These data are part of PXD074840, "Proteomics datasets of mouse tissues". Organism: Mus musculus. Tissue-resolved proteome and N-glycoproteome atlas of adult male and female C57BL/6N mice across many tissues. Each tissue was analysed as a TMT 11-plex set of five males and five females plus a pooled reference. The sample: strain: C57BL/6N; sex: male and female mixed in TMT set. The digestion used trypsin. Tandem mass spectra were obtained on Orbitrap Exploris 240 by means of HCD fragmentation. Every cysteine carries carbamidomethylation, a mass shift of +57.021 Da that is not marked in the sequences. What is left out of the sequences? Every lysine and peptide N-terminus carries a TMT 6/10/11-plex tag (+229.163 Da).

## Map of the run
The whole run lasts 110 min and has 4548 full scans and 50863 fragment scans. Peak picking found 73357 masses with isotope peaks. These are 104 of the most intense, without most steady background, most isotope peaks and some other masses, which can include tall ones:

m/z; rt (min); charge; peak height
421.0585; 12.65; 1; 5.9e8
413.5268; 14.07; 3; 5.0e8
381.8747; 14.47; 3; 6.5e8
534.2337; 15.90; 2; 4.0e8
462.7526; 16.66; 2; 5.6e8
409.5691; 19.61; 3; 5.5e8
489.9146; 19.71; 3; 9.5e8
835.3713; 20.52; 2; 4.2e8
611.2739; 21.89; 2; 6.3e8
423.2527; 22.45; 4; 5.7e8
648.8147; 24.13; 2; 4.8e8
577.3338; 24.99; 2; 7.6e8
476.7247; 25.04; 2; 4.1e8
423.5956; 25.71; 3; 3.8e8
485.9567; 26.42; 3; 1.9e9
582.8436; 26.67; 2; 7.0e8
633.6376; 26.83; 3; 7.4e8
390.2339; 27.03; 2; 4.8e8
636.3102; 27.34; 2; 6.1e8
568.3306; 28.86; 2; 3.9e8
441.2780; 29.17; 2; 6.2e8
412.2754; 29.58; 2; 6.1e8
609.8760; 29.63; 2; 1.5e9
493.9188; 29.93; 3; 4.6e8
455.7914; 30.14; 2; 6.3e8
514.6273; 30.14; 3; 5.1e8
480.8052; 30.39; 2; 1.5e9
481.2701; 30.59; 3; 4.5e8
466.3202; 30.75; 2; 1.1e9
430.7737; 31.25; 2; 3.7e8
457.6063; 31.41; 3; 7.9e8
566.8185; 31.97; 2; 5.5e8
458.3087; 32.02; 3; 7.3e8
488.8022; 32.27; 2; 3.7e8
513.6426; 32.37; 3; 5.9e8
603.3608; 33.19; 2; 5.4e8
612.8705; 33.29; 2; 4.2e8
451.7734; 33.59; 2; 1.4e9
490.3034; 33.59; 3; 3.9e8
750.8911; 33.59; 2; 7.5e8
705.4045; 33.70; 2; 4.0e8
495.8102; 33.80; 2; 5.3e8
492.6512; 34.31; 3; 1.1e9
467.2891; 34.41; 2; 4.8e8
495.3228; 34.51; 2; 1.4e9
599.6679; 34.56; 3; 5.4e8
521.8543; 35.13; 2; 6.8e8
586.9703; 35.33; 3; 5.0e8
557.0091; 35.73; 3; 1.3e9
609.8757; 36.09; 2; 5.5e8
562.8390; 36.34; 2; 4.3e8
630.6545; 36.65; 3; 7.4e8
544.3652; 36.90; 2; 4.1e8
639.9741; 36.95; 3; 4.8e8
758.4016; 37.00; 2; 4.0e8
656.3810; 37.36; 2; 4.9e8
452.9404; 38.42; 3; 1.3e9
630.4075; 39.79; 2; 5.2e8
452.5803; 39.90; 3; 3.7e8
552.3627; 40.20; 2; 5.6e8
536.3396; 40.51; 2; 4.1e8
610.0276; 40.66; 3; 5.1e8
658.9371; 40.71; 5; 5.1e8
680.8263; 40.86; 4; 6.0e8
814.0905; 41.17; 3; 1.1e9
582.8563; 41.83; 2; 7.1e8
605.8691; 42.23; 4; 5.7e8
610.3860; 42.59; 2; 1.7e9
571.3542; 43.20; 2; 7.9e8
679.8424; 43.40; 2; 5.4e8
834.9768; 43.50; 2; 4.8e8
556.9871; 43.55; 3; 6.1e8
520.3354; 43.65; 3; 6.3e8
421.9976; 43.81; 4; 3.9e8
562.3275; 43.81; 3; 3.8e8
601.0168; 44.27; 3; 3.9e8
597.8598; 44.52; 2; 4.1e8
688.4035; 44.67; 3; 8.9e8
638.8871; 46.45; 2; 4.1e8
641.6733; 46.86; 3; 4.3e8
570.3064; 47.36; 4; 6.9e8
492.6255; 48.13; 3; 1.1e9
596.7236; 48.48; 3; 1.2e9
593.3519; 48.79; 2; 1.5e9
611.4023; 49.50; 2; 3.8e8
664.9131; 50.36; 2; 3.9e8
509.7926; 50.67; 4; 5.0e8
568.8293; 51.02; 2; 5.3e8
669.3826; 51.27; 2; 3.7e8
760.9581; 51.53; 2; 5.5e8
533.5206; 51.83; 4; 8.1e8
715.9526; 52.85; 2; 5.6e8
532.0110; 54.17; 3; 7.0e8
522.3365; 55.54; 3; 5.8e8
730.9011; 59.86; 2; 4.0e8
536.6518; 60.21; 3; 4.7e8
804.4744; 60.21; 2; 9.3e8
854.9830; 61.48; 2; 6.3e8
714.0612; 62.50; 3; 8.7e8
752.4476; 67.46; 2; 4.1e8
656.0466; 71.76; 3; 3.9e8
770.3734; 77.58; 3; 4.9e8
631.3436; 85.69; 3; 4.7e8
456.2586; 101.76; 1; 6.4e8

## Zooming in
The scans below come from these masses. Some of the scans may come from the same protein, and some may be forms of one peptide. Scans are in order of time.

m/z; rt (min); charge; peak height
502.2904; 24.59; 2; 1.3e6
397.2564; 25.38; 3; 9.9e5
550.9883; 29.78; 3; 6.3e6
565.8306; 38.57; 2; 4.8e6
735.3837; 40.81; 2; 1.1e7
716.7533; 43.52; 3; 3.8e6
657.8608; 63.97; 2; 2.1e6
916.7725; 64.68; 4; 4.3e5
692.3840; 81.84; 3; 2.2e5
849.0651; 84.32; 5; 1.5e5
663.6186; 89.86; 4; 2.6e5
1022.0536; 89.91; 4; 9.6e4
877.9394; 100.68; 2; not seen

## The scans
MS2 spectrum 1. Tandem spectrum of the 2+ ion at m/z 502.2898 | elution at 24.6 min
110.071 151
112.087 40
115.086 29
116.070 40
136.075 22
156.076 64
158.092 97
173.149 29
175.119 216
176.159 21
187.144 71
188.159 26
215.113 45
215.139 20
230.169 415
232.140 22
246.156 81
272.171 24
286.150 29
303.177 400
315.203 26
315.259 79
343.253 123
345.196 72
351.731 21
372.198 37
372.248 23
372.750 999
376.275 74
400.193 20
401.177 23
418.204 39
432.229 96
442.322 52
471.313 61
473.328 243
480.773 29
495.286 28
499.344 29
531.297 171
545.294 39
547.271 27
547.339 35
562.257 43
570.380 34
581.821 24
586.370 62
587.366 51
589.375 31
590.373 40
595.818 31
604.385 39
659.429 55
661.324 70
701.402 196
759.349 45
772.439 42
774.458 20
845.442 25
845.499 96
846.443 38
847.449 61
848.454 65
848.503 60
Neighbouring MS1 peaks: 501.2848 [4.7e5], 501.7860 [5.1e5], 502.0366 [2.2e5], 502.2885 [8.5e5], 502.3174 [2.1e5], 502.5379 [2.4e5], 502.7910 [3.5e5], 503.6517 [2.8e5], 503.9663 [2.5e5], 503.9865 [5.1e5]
Marked peaks:
| m/z | ion |
|---|---|
| 175.119 | y1 |
| 232.140 | y2 |
| 303.177 | y3 |
| 471.313 | b2 |
| 701.402 | b4 |
| 772.439 | b5 |
| 158.092 | y1-NH3 |
| 215.113 | y2-NH3 |
| 286.150 | y3-NH3 |
| 112.087 | Imm-R-NH3 |
| 230.169 | whole tag |
Peptide call: QLTEAGR (likely); alternatively LQTEAGR (long shot)
The order of two neighbouring residues is in doubt.
From: Protein FAM151A (Fam151a, Q8QZW3), if the peptide is right

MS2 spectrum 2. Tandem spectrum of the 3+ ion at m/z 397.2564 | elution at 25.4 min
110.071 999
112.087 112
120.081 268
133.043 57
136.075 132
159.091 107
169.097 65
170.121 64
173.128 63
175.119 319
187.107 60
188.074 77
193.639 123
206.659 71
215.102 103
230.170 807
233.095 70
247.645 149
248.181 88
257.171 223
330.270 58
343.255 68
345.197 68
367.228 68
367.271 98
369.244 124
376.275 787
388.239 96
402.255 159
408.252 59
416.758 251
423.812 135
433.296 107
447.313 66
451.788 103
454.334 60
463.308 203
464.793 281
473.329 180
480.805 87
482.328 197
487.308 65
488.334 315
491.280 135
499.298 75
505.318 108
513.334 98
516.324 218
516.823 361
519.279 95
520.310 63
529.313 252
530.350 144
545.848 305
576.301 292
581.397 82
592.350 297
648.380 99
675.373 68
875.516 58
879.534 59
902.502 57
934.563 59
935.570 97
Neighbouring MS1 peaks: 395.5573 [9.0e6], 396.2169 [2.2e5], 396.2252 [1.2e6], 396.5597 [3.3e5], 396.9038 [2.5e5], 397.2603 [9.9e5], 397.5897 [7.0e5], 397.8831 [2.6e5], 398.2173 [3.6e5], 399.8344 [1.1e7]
Marked peaks:
| m/z | ion |
|---|---|
| 376.275 | y1 |
| 505.318 | y2 |
| 487.308 | b3 |
| 230.170 | whole tag |
Peptide call: VGTVVEK (toss-up)
From: Bis(5'-adenosyl)-triphosphatase (Fhit, O89106), if the peptide is right

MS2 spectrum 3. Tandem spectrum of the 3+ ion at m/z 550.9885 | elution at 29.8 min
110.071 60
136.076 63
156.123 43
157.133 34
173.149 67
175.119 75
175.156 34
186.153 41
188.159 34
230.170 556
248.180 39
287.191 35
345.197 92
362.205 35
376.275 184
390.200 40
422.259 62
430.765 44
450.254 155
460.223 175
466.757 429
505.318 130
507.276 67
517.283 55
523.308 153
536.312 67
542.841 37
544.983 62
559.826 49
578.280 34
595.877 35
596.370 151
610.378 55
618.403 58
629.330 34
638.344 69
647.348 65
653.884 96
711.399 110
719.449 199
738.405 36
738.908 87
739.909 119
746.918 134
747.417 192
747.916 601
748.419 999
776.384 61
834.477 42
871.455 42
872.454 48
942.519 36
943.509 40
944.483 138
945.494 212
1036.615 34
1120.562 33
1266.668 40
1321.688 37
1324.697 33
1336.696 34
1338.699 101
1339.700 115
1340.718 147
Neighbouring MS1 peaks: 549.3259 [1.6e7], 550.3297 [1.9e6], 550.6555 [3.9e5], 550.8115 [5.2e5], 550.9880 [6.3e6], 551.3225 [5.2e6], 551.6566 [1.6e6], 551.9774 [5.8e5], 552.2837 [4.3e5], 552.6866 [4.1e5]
Marked peaks:
| m/z | ion |
|---|---|
| 376.275 | y1 |
| 505.318 | y2 |
| 618.403 | y3 |
| 719.449 | y4 |
| 834.477 | y5 |
| 596.370 | y6(2+) |
| 653.884 | y7(2+) |
| 345.197 | b1 |
| 460.223 | b2 |
| 466.757 | b4(2+) |
| 517.283 | b5(2+) |
| 638.344 | b7(2+) |
| 544.983 | p-H2O(3+) |
| 230.170 | whole tag |
Peptide call: DDKDTIEK (near certain)
From: Ras-related C3 botulinum toxin substrate 1 (Rac1, P63001) (or a close relative)

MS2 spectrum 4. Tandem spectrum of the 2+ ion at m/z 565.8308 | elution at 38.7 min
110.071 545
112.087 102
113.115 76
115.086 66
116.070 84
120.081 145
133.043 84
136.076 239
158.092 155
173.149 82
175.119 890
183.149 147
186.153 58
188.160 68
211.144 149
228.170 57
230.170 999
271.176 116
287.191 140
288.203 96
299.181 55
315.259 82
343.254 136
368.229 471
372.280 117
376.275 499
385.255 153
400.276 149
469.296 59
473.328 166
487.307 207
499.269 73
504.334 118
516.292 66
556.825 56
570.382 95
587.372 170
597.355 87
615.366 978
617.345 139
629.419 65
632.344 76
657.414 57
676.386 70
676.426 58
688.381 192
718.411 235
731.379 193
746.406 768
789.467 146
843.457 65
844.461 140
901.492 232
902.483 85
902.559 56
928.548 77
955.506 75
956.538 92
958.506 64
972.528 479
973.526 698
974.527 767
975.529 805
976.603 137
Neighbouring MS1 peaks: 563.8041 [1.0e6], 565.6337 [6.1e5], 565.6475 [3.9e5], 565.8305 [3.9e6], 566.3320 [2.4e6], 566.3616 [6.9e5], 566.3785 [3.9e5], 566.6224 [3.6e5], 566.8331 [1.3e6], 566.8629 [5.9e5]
Marked peaks:
| m/z | ion |
|---|---|
| 175.119 | y1 |
| 288.203 | y2 |
| 385.255 | y3 |
| 516.292 | y4 |
| 731.379 | y6 |
| 287.191 | b1 |
| 400.276 | b2 |
| 487.307 | b3 |
| 615.366 | b4 |
| 746.406 | b5 |
| 843.457 | b6 |
| 956.538 | b7 |
| 158.092 | y1-NH3 |
| 271.176 | y2-NH3 |
| 368.229 | y3-NH3 |
| 499.269 | y4-NH3 |
| 469.296 | b3-H2O |
| 597.355 | b4-H2O |
| 372.280 | a2 |
| 587.372 | a4 |
| 718.411 | a5 |
| 928.548 | a7 |
| 556.825 | p-H2O(2+) |
| 112.087 | Imm-R-NH3 |
| 230.170 | whole tag |
Peptide call: GISQMPLR (near certain)
From: Bifunctional purine biosynthesis protein ATIC (Atic, Q9CWJ9)

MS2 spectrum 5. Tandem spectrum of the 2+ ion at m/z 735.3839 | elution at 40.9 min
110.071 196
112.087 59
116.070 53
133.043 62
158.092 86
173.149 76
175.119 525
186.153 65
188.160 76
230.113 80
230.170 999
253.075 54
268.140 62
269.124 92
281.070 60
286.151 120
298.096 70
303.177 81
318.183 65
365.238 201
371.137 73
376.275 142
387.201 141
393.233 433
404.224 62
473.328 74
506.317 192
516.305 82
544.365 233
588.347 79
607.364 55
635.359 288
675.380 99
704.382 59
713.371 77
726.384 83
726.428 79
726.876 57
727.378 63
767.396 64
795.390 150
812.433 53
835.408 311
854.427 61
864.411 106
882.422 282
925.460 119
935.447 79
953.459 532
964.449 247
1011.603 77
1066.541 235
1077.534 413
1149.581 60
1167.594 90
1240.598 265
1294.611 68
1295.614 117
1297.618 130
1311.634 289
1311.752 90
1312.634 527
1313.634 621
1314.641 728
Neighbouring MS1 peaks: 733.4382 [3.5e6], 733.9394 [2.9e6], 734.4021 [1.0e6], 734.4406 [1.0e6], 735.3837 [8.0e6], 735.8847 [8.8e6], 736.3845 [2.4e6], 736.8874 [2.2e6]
Marked peaks:
| m/z | ion |
|---|---|
| 175.119 | y1 |
| 303.177 | y2 |
| 404.224 | y3 |
| 588.347 | y5 |
| 675.380 | y6 |
| 835.408 | y7 |
| 964.449 | y8 |
| 1077.534 | y9 |
| 393.233 | b1 |
| 506.317 | b2 |
| 635.359 | b3 |
| 795.390 | b4 |
| 882.422 | b5 |
| 953.459 | b6 |
| 1066.541 | b7 |
| 1167.594 | b8 |
| 158.092 | y1-NH3 |
| 286.151 | y2-NH3 |
| 387.201 | y3-NH3 |
| 864.411 | b5-H2O |
| 935.447 | b6-H2O |
| 1149.581 | b8-H2O |
| 365.238 | a1 |
| 607.364 | a3 |
| 767.396 | a4 |
| 854.427 | a5 |
| 925.460 | a6 |
| 726.384 | p-H2O(2+) |
| 726.876 | p-NH3(2+) |
| 230.113 | TQ internal |
| 112.087 | Imm-R-NH3 |
| 133.043 | Imm-C(cam) |
| 230.170 | whole tag |
| 727.378 | p-NH3(2+) 13C |
Peptide call: YLECSALTQR (near certain)
From: Ras-related C3 botulinum toxin substrate 1 (Rac1, P63001) (or a close relative)

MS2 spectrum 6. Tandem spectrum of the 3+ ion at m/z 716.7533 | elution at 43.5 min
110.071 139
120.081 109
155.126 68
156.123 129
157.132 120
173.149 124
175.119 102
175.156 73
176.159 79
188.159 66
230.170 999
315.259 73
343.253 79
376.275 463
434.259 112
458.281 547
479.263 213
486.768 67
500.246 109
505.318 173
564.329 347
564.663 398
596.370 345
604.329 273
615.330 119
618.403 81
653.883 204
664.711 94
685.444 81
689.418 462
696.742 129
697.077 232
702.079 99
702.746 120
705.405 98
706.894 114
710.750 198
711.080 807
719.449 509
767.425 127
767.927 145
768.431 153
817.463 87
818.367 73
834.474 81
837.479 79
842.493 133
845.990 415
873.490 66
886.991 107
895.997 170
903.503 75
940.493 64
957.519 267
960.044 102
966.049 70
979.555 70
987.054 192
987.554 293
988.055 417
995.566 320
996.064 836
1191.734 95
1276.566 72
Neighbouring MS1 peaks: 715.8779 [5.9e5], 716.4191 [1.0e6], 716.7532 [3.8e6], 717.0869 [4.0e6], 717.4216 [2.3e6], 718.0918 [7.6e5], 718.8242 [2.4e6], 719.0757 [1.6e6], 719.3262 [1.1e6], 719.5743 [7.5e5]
Against scan 3, the neutral mass is about 497.29 Da heavier. Shared peaks include scan 3's y1, y2, y3, y4, y5, y6(2+) and y7(2+). Shifted by that mass, divided by the ion's charge: scan 3's b1 to 842.493 (b5 here), b2 to 957.519 (b6 here), b7(2+) to 886.991 (b11(2+) here).
Marked peaks:
| m/z | ion |
|---|---|
| 376.275 | y1 |
| 505.318 | y2 |
| 618.403 | y3 |
| 719.449 | y4 |
| 834.474 | y5 |
| 1191.734 | y6 |
| 596.370 | y6(2+) |
| 653.883 | y7(2+) |
| 845.990 | y10(2+) |
| 564.329 | y10(3+) |
| 903.503 | y11(2+) |
| 343.253 | b1 |
| 458.281 | b2 |
| 842.493 | b5 |
| 957.519 | b6 |
| 479.263 | b6(2+) |
| 886.991 | b11(2+) |
| 837.479 | y10-NH3(2+) |
| 940.493 | b6-NH3 |
| 706.894 | b8-NH3(2+) |
| 315.259 | a1 |
| 710.750 | p-H2O(3+) |
| 711.080 | p-NH3(3+) |
| 500.246 | DLRD internal |
| 230.170 | whole tag |
| 564.663 | y10(3+) 13C |
Peptide call: LDLRDDKDTIEK (near certain)
From: Ras-related C3 botulinum toxin substrate 1 (Rac1, P63001) (or a close relative)

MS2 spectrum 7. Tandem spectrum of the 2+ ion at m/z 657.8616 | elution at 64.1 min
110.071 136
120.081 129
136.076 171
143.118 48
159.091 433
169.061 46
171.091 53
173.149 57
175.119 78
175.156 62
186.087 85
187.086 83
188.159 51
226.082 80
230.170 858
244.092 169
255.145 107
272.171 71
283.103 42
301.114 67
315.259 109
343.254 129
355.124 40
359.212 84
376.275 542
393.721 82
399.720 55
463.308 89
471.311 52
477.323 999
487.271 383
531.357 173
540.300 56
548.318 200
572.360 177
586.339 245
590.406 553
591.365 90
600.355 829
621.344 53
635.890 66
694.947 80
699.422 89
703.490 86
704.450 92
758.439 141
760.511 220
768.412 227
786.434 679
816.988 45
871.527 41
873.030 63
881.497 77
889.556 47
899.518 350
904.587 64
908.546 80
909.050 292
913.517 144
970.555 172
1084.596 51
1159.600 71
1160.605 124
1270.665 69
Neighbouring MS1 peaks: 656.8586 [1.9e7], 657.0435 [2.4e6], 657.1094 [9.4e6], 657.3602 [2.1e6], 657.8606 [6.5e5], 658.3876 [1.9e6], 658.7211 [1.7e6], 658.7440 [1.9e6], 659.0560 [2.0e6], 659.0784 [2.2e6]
Marked peaks: none
Peptide call: none found
A peptide near this m/z would explain some peaks: EQLWLANEGLITK [z=3] - y1 376.275, y2 477.323, b2 487.271, y3 590.406, b3 600.355, y4 703.490, y5 760.511, b4 786.434, y6 889.556, b5 899.518, b6 970.555, b7 1084.596, b9 1270.665

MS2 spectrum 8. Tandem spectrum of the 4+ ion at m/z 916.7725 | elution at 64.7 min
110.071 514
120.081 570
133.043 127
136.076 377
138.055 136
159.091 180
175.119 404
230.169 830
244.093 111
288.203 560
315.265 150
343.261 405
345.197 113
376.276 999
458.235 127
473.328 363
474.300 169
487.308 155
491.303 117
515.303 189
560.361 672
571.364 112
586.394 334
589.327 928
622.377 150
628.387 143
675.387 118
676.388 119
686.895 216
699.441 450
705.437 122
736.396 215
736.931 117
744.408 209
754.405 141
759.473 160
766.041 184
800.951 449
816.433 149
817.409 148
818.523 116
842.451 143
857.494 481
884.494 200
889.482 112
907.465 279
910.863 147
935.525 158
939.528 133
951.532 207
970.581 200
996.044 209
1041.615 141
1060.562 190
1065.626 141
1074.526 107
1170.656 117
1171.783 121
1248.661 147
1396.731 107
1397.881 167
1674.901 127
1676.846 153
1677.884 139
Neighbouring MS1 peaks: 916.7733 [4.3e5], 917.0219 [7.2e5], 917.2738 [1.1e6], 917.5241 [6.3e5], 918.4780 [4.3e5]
Marked peaks:
| m/z | ion |
|---|---|
| 376.276 | y1 |
| 491.303 | y2 |
| 1171.783 | y6 |
| 586.394 | y6(2+) |
| 1397.881 | y8 |
| 699.441 | y8(2+) |
| 622.377 | b7(2+) |
| 686.895 | b8(2+) |
| 800.951 | b10(2+) |
| 857.494 | b11(2+) |
| 996.044 | b13(2+) |
| 1060.562 | b14(2+) |
| 120.081 | Imm-F |
| 136.076 | Imm-Y |
| 230.169 | whole tag |
Peptide call: NALKQETEVELYNEFPEPIKLDK (near certain)
From: Ras-related protein Rab-7a (Rab7a, P51150)

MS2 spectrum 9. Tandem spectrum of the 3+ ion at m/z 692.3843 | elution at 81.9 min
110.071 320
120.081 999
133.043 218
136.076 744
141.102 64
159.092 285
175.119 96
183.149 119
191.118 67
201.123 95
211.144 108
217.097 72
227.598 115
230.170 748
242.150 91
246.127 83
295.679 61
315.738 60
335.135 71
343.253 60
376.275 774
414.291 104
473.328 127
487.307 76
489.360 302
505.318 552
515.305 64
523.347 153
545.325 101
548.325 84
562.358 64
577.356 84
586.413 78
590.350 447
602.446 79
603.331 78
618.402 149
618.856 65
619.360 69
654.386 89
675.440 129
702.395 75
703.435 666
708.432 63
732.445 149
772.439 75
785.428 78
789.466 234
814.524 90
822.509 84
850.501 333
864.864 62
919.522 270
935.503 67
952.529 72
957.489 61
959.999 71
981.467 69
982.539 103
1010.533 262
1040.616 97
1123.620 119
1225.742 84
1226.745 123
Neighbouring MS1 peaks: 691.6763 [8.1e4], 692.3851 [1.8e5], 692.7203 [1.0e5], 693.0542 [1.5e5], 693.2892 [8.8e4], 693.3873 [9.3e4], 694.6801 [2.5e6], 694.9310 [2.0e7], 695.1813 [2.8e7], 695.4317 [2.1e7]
Marked peaks:
| m/z | ion |
|---|---|
| 376.275 | y1 |
| 505.318 | y2 |
| 618.402 | y3 |
| 732.445 | y4 |
| 789.466 | y5 |
| 952.529 | y6 |
| 590.350 | b3 |
| 703.435 | b4 |
| 850.501 | b5 |
| 1010.533 | b6 |
| 1123.620 | b7 |
| 487.307 | y2-H2O |
| 772.439 | y5-NH3 |
| 935.503 | y6-NH3 |
| 562.358 | a3 |
| 675.440 | a4 |
| 822.509 | a5 |
| 982.539 | a6 |
| 335.135 | YGN internal |
| 120.081 | Imm-F |
| 133.043 | Imm-C(cam) |
| 136.076 | Imm-Y |
| 230.170 | whole tag |
Peptide call: VFNLFCLYGNIEK (near certain)
From: Heterogeneous nuclear ribonucleoprotein L-like (Hnrnpll, Q921F4)

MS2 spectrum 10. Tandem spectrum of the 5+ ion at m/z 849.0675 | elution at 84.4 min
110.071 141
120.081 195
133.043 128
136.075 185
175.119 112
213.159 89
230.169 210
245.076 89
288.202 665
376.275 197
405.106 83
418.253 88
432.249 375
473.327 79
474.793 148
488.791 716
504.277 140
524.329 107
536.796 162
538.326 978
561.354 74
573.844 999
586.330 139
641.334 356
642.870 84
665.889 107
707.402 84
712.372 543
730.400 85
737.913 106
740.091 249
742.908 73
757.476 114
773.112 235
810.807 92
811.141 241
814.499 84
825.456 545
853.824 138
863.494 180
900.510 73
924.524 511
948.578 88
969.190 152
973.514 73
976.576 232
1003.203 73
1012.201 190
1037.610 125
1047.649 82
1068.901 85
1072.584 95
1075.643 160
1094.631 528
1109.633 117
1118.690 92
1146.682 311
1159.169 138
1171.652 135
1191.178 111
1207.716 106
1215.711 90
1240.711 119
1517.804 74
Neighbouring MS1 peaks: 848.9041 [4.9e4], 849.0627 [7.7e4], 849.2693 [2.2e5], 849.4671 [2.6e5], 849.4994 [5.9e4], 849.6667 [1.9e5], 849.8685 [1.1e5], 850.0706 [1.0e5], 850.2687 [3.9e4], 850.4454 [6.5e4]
Marked peaks:
| m/z | ion |
|---|---|
| 175.119 | y1 |
| 288.202 | y2 |
| 504.277 | y4 |
| 641.334 | y5 |
| 712.372 | y6 |
| 825.456 | y7 |
| 924.524 | y8 |
| 1037.610 | y9 |
| 1094.631 | y10 |
| 1207.716 | y11 |
| 863.494 | b6 |
| 432.249 | b6(2+) |
| 976.576 | b7 |
| 488.791 | b7(2+) |
| 1075.643 | b8 |
| 538.326 | b8(2+) |
| 1146.682 | b9 |
| 573.844 | b9(2+) |
| 665.889 | b11(2+) |
| 737.913 | b13(2+) |
| 1109.633 | b18(2+) |
| 740.091 | b18(3+) |
| 1159.169 | b19(2+) |
| 773.112 | b19(3+) |
| 1215.711 | b20(2+) |
| 810.807 | b20(3+) |
| 853.824 | b21(3+) |
| 969.190 | b24(3+) |
| 1517.804 | b25(2+) |
| 1012.201 | b25(3+) |
| 1068.901 | b27(3+) |
| 948.578 | a7 |
| 1047.649 | a8 |
| 1118.690 | a9 |
| 213.159 | IV internal |
| 245.076 | DE internal |
| 405.106 | CDE internal |
| 110.071 | Imm-H |
| 133.043 | Imm-C(cam) |
| 136.075 | Imm-Y |
| 230.169 | whole tag |
| 811.141 | b20(3+) 13C |
Peptide call: RSGVAYIVAPSGSTADKVVIEACDELGIVLAHTDLR (near certain)
From: Bifunctional purine biosynthesis protein ATIC (Atic, Q9CWJ9)

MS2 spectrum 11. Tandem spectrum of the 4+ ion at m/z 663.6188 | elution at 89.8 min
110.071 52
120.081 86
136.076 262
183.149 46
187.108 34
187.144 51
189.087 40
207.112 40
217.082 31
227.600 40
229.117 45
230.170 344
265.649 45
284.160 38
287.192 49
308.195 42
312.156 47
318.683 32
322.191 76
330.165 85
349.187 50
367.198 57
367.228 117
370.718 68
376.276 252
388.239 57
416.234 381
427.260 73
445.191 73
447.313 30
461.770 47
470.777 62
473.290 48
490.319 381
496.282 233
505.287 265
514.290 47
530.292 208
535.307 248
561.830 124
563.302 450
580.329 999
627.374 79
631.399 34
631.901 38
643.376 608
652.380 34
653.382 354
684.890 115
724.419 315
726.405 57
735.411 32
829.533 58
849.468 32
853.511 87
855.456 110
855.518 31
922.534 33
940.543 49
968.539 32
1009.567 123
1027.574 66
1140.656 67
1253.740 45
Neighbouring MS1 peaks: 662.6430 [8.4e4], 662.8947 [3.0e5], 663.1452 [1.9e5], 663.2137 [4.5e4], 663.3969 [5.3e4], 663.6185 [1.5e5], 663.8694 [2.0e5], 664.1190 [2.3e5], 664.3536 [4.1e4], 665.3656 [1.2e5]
Marked peaks:
| m/z | ion |
|---|---|
| 376.276 | y1 |
| 490.319 | y2 |
| 653.382 | y3 |
| 724.419 | y4 |
| 855.456 | y5 |
| 367.228 | b1 |
| 530.292 | b2 |
| 265.649 | b2(2+) |
| 643.376 | b3 |
| 322.191 | b3(2+) |
| 370.718 | b4(2+) |
| 853.511 | b5 |
| 427.260 | b5(2+) |
| 940.543 | b6 |
| 470.777 | b6(2+) |
| 1027.574 | b7 |
| 514.290 | b7(2+) |
| 1140.656 | b8 |
| 1253.740 | b9 |
| 627.374 | b9(2+) |
| 684.890 | b10(2+) |
| 735.411 | b11(2+) |
| 849.468 | b13(2+) |
| 473.290 | y2-NH3 |
| 318.683 | y3-NH3(2+) |
| 922.534 | b6-H2O |
| 461.770 | b6-H2O(2+) |
| 1009.567 | b7-H2O |
| 505.287 | b7-H2O(2+) |
| 561.830 | b8-H2O(2+) |
| 726.405 | b11-H2O(2+) |
| 189.087 | DT-CO internal |
| 217.082 | DT internal |
| 229.117 | LD internal |
| 312.156 | LDT-H2O internal |
| 330.165 | LDT internal |
| 445.191 | DTLD internal |
| 110.071 | Imm-H |
| 136.076 | Imm-Y |
| 230.170 | whole tag |
Peptide call: HYLPLSSILDTLDVMAYNK (near certain)
From: Beta-hexosaminidase subunit alpha (Hexa, P29416)

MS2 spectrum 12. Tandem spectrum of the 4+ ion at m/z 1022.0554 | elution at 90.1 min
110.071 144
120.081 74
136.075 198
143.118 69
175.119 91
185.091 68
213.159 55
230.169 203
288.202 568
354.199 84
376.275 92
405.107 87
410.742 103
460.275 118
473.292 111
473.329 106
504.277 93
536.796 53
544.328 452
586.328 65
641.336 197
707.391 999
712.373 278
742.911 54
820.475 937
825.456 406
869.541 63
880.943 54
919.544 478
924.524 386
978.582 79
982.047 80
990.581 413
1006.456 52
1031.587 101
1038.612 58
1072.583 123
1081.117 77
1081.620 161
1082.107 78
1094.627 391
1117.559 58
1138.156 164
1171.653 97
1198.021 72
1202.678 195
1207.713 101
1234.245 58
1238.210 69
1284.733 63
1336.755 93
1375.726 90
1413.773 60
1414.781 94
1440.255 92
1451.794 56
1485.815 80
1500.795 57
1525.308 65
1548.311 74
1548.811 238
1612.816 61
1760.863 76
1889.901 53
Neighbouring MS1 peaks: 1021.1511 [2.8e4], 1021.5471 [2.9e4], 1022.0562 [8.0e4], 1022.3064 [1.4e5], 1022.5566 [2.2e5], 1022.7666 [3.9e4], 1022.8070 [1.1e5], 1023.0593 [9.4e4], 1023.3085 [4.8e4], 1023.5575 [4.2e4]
Compared with scan 10, the neutral mass is about 156.11 Da lighter. Shared peaks include scan 10's y2, y4, y5, y6, y7, y8, y10 and y11. Moved by the same mass, divided by the ion's charge: scan 10's b6 to 707.391 (b5 here), b7 to 820.475 (b6 here), b8 to 919.544 (b7 here), b9 to 990.581 (b8 here), b18(2+) to 1031.587 (b17(2+) here).
Marked peaks:
| m/z | ion |
|---|---|
| 175.119 | y1 |
| 288.202 | y2 |
| 504.277 | y4 |
| 641.336 | y5 |
| 712.373 | y6 |
| 825.456 | y7 |
| 924.524 | y8 |
| 1094.627 | y10 |
| 1207.713 | y11 |
| 1336.755 | y12 |
| 1451.794 | y13 |
| 1548.311 | y27(2+) |
| 473.292 | b3 |
| 544.328 | b4 |
| 707.391 | b5 |
| 820.475 | b6 |
| 919.544 | b7 |
| 990.581 | b8 |
| 982.047 | b16(2+) |
| 1031.587 | b17(2+) |
| 1081.117 | b18(2+) |
| 1375.726 | y23-NH3(2+) |
| 185.091 | PS internal |
| 213.159 | IV internal |
| 405.107 | CDE internal |
| 110.071 | Imm-H |
| 136.075 | Imm-Y |
| 230.169 | whole tag |
| 1081.620 | b18(2+) 13C |
| 1548.811 | y27(2+) 13C |
Peptide call: SGVAYIVAPSGSTADKVVIEACDELGIVLAHTDLR (near certain)
From: Bifunctional purine biosynthesis protein ATIC (Atic, Q9CWJ9)

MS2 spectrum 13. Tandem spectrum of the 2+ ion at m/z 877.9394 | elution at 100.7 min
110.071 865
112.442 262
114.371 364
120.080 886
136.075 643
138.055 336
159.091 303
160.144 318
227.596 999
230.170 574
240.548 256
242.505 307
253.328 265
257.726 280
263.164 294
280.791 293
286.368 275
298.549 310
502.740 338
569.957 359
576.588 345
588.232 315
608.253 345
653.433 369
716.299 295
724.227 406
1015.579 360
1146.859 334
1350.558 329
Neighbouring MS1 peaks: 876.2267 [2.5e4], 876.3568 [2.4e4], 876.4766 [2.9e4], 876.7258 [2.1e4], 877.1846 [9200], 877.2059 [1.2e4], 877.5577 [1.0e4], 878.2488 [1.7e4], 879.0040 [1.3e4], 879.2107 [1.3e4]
Marked peaks: none
Peptide call: none found

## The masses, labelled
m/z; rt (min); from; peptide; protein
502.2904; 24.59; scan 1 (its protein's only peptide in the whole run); QLTEAGR (uncertain); Fam151a, if the peptide is right (rests on one peptide)
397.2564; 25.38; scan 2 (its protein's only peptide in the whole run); VGTVVEK (uncertain); Fhit, if the peptide is right (rests on one peptide)
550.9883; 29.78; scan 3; DDKDTIEK; Rac1 (or a close relative)
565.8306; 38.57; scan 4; GISQMPLR; Atic
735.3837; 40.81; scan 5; YLECSALTQR; Rac1 (or a close relative)
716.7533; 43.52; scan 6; LDLRDDKDTIEK; Rac1 (or a close relative)
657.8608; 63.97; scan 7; unassigned; -
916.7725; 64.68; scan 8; NALKQETEVELYNEFPEPIKLDK; Rab7a
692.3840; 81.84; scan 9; VFNLFCLYGNIEK; Hnrnpll
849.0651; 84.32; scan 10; RSGVAYIVAPSGSTADKVVIEACDELGIVLAHTDLR; Atic
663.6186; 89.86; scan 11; HYLPLSSILDTLDVMAYNK; Hexa
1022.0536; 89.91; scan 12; SGVAYIVAPSGSTADKVVIEACDELGIVLAHTDLR; Atic
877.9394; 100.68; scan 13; unassigned; -

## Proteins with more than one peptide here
- Scans 3, 5 and 6: 3 peptides of Ras-related C3 botulinum toxin substrate 1 (Rac1, P63001). These scans cover residues 117-128 and 154-163 of its 192 residues. Each could also come from a close relative.
- Scans 4, 10 and 12: 3 peptides of Bifunctional purine biosynthesis protein ATIC (Atic, Q9CWJ9). These scans cover residues 200-207 and 553-588 of its 592 residues.